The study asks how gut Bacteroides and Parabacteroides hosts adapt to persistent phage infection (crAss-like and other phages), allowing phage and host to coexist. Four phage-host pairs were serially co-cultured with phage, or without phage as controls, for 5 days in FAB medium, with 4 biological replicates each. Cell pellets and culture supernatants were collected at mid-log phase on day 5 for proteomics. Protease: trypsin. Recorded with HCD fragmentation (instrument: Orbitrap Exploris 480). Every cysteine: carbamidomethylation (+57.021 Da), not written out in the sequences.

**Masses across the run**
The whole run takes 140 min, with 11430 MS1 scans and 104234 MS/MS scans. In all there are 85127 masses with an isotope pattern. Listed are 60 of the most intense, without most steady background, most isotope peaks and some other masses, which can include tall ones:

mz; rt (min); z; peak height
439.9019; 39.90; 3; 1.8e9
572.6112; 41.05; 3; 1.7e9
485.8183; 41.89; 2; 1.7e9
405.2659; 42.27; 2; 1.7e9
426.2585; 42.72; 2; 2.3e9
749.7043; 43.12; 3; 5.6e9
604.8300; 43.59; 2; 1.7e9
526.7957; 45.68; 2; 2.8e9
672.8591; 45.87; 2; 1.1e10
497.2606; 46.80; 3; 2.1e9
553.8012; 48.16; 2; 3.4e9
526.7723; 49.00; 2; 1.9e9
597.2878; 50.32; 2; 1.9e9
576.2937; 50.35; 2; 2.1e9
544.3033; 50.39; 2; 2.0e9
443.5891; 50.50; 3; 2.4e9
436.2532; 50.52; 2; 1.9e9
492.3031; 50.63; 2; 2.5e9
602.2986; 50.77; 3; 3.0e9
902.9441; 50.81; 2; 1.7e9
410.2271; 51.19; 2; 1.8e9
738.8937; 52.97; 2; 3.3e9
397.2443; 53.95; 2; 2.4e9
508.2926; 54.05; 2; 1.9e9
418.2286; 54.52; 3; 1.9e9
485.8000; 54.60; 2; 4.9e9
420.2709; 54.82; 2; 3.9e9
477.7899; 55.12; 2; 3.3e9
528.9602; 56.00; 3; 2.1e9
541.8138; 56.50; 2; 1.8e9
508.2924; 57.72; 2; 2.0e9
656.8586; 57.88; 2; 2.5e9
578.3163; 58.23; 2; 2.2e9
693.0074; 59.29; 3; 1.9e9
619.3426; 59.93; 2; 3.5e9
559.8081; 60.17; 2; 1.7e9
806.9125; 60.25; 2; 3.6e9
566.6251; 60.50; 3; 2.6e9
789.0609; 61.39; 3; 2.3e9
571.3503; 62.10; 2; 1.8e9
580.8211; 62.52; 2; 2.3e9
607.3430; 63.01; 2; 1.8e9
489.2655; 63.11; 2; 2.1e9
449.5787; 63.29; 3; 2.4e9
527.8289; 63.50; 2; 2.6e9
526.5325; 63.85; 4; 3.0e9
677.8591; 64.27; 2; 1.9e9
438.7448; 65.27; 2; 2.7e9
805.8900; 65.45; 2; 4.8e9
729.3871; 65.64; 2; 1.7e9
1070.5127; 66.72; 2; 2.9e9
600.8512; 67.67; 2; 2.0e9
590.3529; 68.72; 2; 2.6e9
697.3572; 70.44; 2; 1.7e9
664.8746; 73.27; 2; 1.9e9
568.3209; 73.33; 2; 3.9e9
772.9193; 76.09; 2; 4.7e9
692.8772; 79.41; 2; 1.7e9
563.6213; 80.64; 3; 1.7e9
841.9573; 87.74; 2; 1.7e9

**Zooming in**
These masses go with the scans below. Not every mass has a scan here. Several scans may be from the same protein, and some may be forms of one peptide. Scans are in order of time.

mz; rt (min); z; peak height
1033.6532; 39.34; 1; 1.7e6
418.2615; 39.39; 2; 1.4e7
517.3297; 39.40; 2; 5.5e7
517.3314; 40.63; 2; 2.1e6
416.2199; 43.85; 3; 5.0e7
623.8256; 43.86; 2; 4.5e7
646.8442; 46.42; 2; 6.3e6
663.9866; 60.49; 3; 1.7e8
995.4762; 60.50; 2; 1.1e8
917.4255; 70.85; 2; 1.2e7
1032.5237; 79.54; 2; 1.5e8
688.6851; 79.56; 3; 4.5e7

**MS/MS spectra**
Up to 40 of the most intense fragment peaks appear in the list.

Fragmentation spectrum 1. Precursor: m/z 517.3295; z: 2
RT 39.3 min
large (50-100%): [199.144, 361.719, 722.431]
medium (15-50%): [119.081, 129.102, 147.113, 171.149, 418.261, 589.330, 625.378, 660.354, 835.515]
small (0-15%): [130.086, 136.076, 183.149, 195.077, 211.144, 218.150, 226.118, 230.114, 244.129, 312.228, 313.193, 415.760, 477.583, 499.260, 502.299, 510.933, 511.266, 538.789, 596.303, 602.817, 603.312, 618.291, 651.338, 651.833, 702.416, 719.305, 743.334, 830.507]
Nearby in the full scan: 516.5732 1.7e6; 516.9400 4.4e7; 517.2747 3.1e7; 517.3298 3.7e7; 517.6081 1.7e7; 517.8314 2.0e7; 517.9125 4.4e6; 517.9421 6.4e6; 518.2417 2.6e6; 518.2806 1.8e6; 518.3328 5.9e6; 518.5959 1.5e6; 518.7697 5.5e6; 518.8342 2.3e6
Explained peaks: 171.149 = a2 | 183.149 = int LP-CO | 199.144 = b2 | 211.144 = int LP | 226.118 = int PQ | 312.228 = b3 | 313.193 = y5 2+ | 361.719 = y6 2+ | 418.261 = y7 2+ | 625.378 = y5 | 722.431 = y6 | 835.515 = y7
Call: VVLPPQKPR
ID confidence: strong
Other candidates: none in contention
Further peaks fit a co-eluting peptide: TQKDMDKLSNGLAK (3+), giving 147.113 = y1 | 218.150 = y2 | 230.114 = b2 | 502.299 = y5 | 589.330 = y6 | 702.416 = y7 | 719.305 = b6 | 830.507 = y8

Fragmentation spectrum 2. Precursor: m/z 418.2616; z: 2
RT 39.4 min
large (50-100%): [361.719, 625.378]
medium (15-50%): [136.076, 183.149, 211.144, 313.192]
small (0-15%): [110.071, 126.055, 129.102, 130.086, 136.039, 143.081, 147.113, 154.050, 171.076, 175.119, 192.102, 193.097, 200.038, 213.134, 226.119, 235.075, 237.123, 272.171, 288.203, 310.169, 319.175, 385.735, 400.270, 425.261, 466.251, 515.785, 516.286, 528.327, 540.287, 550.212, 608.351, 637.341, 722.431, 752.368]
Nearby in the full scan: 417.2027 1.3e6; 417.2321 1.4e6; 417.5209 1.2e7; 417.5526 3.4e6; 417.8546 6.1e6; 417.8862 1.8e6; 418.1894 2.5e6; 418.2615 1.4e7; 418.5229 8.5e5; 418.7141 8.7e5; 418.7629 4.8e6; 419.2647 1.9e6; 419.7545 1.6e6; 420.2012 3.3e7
Against scan 1, this peptide measures about 198.14 Da lighter. The two peak together, so the shorter may have broken off the longer in the ion source. Recurring here: that scan's y5, y5 2+, y6 and y6 2+.
Explained peaks: 175.119 = y1 | 183.149 = a2 | 211.144 = b2 | 226.119 = int PQ | 272.171 = y2 | 313.192 = y5 2+ | 361.719 = y6 2+ | 400.270 = y3 | 528.327 = y4 | 608.351 = y5-NH3 | 625.378 = y5 | 722.431 = y6
Call: LPPQKPR
ID confidence: very strong
Other candidates: none in contention

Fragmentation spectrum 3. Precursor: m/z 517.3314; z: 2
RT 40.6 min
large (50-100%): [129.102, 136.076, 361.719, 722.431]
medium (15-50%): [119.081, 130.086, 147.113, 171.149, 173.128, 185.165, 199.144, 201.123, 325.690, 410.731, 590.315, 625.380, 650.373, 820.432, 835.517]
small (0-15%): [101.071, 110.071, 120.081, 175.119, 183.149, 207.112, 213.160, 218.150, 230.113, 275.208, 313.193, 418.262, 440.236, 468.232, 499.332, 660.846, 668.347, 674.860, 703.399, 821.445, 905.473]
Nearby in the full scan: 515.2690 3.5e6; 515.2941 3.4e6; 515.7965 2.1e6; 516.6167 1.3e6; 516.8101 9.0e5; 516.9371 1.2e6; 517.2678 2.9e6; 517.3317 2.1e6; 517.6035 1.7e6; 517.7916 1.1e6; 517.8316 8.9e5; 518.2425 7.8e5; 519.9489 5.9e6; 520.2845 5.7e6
The same precursor as scan 1. Recurring here: scan 1's b2, y5, y5 2+, y6, y6 2+, y7 and y7 2+.
Explained peaks: 101.071 = immonium Q | 171.149 = a2 | 175.119 = y1 | 199.144 = b2 | 313.193 = y5 2+ | 361.719 = y6 2+ | 418.262 = y7 2+ | 625.380 = y5 | 722.431 = y6 | 835.517 = y7
Call: VVLPPQKPR
ID confidence: very strong
Other candidates: none in contention

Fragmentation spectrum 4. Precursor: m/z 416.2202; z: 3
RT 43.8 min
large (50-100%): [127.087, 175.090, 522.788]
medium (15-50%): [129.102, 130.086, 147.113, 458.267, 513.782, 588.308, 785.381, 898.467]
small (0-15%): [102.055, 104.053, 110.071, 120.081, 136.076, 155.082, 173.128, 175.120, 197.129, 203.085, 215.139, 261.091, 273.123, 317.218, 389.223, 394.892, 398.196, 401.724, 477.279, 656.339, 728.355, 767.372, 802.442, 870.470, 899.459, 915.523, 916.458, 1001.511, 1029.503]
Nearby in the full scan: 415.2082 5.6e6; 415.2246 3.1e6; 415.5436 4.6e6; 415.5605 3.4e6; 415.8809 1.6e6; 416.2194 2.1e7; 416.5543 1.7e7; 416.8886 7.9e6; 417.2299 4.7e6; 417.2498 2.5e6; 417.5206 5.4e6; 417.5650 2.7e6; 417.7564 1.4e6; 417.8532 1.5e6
Explained peaks: 102.055 = immonium E | 104.053 = immonium M | 129.102 = y1-H2O | 130.086 = y1-NH3 | 147.113 = y1 | 175.090 = a2 | 203.085 = b2 | 261.091 = int ME | 317.218 = y3 | 401.724 = y7 2+ | 458.267 = y8 2+ | 513.782 = y9-H2O 2+ | 522.788 = y9 2+ | 588.308 = y10 2+ | 802.442 = y7 | 915.523 = y8
Call: AMELAREEGIK
ID confidence: very strong
Other candidates: none in contention

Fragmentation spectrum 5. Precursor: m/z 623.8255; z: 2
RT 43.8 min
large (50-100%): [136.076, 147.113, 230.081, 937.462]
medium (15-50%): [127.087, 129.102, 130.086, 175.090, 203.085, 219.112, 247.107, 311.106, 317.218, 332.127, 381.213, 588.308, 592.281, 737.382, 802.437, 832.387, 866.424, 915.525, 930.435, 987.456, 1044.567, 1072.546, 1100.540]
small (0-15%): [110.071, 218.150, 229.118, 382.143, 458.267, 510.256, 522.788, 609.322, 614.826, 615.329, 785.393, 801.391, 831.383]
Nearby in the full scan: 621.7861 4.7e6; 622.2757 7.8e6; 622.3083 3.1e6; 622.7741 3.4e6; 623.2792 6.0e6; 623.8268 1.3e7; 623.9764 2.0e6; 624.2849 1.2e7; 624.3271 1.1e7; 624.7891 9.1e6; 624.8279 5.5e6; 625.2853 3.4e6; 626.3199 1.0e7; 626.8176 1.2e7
Same neutral mass as scan 4, at another charge and at about the same time. The peaks in common include scan 4's b2, y1, y3, y7, y8, y8 2+, y9 2+ and y10 2+.
Explained peaks: 129.102 = y1-H2O | 130.086 = y1-NH3 | 147.113 = y1 | 175.090 = a2 | 203.085 = b2 | 317.218 = y3 | 332.127 = b3 | 458.267 = y8 2+ | 522.788 = y9 2+ | 588.308 = y10 2+ | 614.826 = p-H2O 2+ | 615.329 = p-H2O 2+ isotope | 801.391 = b7 | 802.437 = y7 | 915.525 = y8 | 930.435 = b8 | 987.456 = b9 | 1044.567 = y9 | 1072.546 = a10 | 1100.540 = b10
Call: AMELAREEGIK
ID confidence: very strong
Other candidates: none in contention
Further peaks fit a co-eluting peptide: YM[+15.9949]AEGAVEYAK (2+), giving 218.150 = y2 | 311.106 = b2 | 381.213 = y3 | 382.143 = b3 | 510.256 = y4 | 609.322 = y5 | 737.382 = y7 | 866.424 = y8 | 937.462 = y9

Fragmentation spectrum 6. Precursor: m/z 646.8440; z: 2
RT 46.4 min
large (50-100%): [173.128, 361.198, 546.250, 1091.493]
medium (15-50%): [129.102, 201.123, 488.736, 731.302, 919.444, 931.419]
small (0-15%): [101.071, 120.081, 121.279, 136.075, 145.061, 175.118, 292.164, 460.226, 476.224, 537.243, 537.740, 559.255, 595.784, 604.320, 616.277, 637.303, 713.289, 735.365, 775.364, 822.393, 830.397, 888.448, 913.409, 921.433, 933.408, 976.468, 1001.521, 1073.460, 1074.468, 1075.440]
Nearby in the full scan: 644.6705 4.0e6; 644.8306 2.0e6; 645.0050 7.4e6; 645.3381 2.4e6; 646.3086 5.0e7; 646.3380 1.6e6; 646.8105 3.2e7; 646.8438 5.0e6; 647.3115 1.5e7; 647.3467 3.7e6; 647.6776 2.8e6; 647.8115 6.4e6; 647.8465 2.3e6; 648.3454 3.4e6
Explained peaks: 136.075 = immonium Y | 175.118 = y1 | 292.164 = b2 | 775.364 = y6 | 888.448 = y7 | 1001.521 = y8
Call: YKLIEENEVR
ID confidence: strong
Other candidates: none in contention

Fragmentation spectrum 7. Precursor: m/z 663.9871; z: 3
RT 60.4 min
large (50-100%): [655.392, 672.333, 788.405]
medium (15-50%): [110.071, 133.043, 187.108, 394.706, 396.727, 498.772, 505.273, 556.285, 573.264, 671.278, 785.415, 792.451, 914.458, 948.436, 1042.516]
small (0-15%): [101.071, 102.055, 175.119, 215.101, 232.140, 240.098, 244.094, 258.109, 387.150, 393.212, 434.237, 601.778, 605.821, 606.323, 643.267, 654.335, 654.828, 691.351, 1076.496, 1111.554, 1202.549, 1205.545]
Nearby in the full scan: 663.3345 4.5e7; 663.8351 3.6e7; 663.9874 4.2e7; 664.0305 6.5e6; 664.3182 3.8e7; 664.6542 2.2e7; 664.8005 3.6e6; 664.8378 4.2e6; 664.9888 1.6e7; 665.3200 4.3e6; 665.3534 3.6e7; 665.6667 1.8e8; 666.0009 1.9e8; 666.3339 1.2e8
Explained peaks: 101.071 = immonium Q | 102.055 = immonium E | 133.043 = immonium C(cam) | 175.119 = y1 | 232.140 = y2 | 240.098 = int EQ-H2O | 258.109 = int EQ | 393.212 = b7 2+ | 394.706 = y7 2+ | 434.237 = y4 | 505.273 = y5 | 573.264 = b5 | 601.778 = b10 2+ | 672.333 = b6 | 691.351 = y6 | 785.415 = b7 | 788.405 = y7 | 914.458 = b8 | 948.436 = y8 | 1042.516 = b9 | 1076.496 = y9 | 1202.549 = b10 | 1205.545 = y10
Call: RTDAEVIEQCPWATTGR
ID confidence: very strong
Other candidates: none in contention
Further peaks fit a co-eluting peptide: DVDGFHPINVGR (2+), giving 215.101 = b2 | 387.150 = b4 | 655.392 = y6 | 671.278 = b6 | 792.451 = y7

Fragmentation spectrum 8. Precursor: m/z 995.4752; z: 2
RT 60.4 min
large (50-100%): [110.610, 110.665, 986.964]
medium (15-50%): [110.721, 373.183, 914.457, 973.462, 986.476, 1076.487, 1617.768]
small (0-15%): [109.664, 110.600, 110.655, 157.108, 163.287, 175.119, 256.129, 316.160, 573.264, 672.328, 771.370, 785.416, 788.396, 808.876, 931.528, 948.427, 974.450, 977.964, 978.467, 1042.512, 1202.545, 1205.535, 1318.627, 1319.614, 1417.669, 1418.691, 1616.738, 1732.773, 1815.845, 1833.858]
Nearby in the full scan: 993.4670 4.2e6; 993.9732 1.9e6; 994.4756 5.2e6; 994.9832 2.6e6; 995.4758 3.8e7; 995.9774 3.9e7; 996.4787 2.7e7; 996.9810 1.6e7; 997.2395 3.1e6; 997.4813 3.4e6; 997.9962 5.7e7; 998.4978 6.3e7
The same neutral mass as scan 7, in a different charge state and at about the same time. Recurring here: scan 7's b8, b9, b10, y1, y7, y8, y9 and y10.
Explained peaks: 157.108 = y1-H2O | 175.119 = y1 | 316.160 = y3-NH3 | 373.183 = b3 | 573.264 = b5 | 672.328 = b6 | 771.370 = y7-NH3 | 785.416 = b7 | 788.396 = y7 | 914.457 = b8 | 948.427 = y8 | 986.476 = p-H2O 2+ | 986.964 = p-NH3 2+ | 1042.512 = b9 | 1076.487 = y9 | 1202.545 = b10 | 1205.535 = y10 | 1318.627 = y11 | 1417.669 = y12 | 1617.768 = y14 | 1732.773 = y15 | 1815.845 = b16 | 1833.858 = y16
Call: RTDAEVIEQCPWATTGR
ID confidence: very strong
Other candidates: none in contention

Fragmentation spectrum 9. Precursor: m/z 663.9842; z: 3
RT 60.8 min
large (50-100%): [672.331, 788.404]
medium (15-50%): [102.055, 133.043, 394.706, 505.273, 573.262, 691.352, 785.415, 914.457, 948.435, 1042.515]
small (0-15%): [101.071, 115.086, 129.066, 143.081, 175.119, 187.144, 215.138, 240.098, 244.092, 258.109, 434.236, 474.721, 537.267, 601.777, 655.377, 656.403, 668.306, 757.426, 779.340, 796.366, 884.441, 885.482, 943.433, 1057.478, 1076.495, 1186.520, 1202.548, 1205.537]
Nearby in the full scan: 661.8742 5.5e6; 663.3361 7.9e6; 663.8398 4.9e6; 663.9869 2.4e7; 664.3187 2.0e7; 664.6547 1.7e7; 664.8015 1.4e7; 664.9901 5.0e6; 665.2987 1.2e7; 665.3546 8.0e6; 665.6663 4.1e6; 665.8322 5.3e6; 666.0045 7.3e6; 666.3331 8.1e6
The same neutral mass as scan 8, in a different charge state and at about the same time. Shared peaks include that scan's b8, b9, b10, y1, y7, y8, y9 and y10.
Explained peaks: 101.071 = immonium Q | 102.055 = immonium E | 133.043 = immonium C(cam) | 175.119 = y1 | 240.098 = int EQ-H2O | 258.109 = int EQ | 394.706 = y7 2+ | 434.236 = y4 | 474.721 = y8 2+ | 505.273 = y5 | 573.262 = b5 | 601.777 = b10 2+ | 672.331 = b6 | 691.352 = y6 | 785.415 = b7 | 788.404 = y7 | 914.457 = b8 | 948.435 = y8 | 1042.515 = b9 | 1076.495 = y9 | 1202.548 = b10 | 1205.537 = y10
Call: RTDAEVIEQCPWATTGR
ID confidence: very strong
Other candidates: none in contention
Further peaks fit a co-eluting peptide: AAENFQMFQDK (2+), giving 143.081 = b2 | 537.267 = y4 | 668.306 = y5 | 796.366 = y6 | 943.433 = y7 | 1057.478 = y8 | 1186.520 = y9

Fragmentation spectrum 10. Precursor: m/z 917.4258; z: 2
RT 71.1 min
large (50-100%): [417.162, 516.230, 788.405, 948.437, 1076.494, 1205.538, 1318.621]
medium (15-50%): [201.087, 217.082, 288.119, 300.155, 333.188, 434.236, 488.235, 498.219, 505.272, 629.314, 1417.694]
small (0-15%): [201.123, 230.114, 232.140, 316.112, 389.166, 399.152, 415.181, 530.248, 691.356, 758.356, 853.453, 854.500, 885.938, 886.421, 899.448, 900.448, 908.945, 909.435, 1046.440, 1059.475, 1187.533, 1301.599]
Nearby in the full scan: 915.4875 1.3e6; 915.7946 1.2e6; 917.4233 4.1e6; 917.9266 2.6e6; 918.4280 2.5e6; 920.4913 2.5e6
Compared with scan 9, the neutral mass is about 156.09 Da lighter. Shared peaks include that scan's y4, y5, y6, y7, y8, y9 and y10. Moved by the same mass: scan 9's b5 to 417.162 (b4 here), b6 to 516.230 (b5 here), b7 to 629.314 (b6 here), b8 to 758.356 (b7 here), b9 to 886.421 (b8 here).
Explained peaks: 201.087 = int AE | 217.082 = b2 | 232.140 = y2 | 288.119 = b3 | 300.155 = int AEV | 316.112 = int DAE | 333.188 = y3 | 389.166 = a4 | 399.152 = b4-H2O | 415.181 = int DAEV | 417.162 = b4 | 434.236 = y4 | 488.235 = a5 | 498.219 = b5-H2O | 505.272 = y5 | 516.230 = b5 | 629.314 = b6 | 691.356 = y6 | 758.356 = b7 | 788.405 = y7 | 886.421 = b8 | 948.437 = y8 | 1046.440 = b9 | 1059.475 = y9-NH3 | 1076.494 = y9 | 1187.533 = y10-H2O | 1205.538 = y10 | 1301.599 = y11-NH3 | 1318.621 = y11 | 1417.694 = y12
Call: TDAEVIEQCPWATTGR
ID confidence: very strong
Other candidates: none in contention

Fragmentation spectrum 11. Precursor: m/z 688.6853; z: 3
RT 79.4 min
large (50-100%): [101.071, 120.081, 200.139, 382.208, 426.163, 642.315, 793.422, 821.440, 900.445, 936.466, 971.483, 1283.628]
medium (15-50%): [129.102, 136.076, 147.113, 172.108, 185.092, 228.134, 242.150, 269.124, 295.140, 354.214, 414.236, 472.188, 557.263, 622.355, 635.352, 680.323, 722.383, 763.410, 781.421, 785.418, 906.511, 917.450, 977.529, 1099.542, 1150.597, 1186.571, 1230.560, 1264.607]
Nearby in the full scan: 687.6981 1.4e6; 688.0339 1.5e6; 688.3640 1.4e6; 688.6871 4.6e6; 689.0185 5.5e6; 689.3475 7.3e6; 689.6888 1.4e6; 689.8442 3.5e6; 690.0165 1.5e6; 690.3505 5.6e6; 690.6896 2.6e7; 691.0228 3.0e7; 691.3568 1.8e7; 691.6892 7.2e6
Explained peaks: 101.071 = immonium Q | 120.081 = immonium F | 129.102 = y1-H2O | 136.076 = immonium Y | 147.113 = y1 | 185.092 = int PS | 228.134 = int GLG | 242.150 = int IQ | 269.124 = b4 | 354.214 = a5 | 382.208 = b5 | 426.163 = int DYF | 622.355 = y5 | 635.352 = b8-H2O | 642.315 = y11 2+ | 763.410 = b9-H2O | 781.421 = b9 | 785.418 = y6 | 900.445 = y7 | 971.483 = y8 | 1099.542 = y9 | 1186.571 = y10 | 1283.628 = y11
Call: GGPGLGTIQPSQADYFQTVK
ID confidence: very strong
Other candidates: none in contention

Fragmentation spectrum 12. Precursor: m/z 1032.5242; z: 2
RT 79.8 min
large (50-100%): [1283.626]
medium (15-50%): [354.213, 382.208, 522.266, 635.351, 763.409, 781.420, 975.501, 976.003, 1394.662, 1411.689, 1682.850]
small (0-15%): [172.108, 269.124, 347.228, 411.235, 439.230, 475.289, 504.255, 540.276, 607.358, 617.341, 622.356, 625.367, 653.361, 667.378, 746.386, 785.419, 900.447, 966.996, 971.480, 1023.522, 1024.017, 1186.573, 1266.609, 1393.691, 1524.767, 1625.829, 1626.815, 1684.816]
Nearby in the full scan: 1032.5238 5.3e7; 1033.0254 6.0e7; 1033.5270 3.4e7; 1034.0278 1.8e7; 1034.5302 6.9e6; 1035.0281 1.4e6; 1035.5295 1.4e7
The same neutral mass as scan 11, in a different charge state and at about the same time. Shared peaks include that scan's b5, b9, y5, y6, y7, y8, y10 and y11.
Explained peaks: 269.124 = b4 | 347.228 = y3 | 354.213 = a5 | 382.208 = b5 | 411.235 = a6 | 439.230 = b6 | 475.289 = y4 | 522.266 = b7-H2O | 540.276 = b7 | 622.356 = y5 | 625.367 = a8 | 635.351 = b8-H2O | 653.361 = b8 | 763.409 = b9-H2O | 781.420 = b9 | 785.419 = y6 | 900.447 = y7 | 966.996 = y18-NH3 2+ | 971.480 = y8 | 975.501 = y18 2+ | 976.003 = y18 2+ isotope | 1023.522 = p-H2O 2+ | 1024.017 = p-NH3 2+ | 1186.573 = y10 | 1266.609 = y11-NH3 | 1283.626 = y11 | 1394.662 = y12-NH3 | 1411.689 = y12 | 1524.767 = y13 | 1625.829 = y14 | 1682.850 = y15
Call: GGPGLGTIQPSQADYFQTVK
ID confidence: very strong
Other candidates: none in contention

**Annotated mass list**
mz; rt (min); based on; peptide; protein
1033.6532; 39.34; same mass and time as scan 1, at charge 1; VVLPPQKPR; vorB
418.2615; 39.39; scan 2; LPPQKPR; vorB
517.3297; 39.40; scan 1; VVLPPQKPR; vorB
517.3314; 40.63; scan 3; VVLPPQKPR; vorB
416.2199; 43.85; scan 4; AMELAREEGIK; vorB
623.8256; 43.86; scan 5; AMELAREEGIK; vorB
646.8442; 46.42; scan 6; YKLIEENEVR; vorB
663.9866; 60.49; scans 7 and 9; RTDAEVIEQCPWATTGR; vorB
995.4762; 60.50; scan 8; RTDAEVIEQCPWATTGR; vorB
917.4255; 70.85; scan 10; TDAEVIEQCPWATTGR; vorB
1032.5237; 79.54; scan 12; GGPGLGTIQPSQADYFQTVK; vorB
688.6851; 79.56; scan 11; GGPGLGTIQPSQADYFQTVK; vorB

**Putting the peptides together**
- Scans 1, 2, 3, 4, 5, 6, 7, 8, 9, 10, 11 and 12: 7 peptides of 3-methyl-2-oxobutanoate dehydrogenase subunit VorB (vorB, A0A3E4ILB0, Bacteroides intestinalis). These scans cover residues 111-130, 183-208, 238-247 and 273-283 of its 361 residues.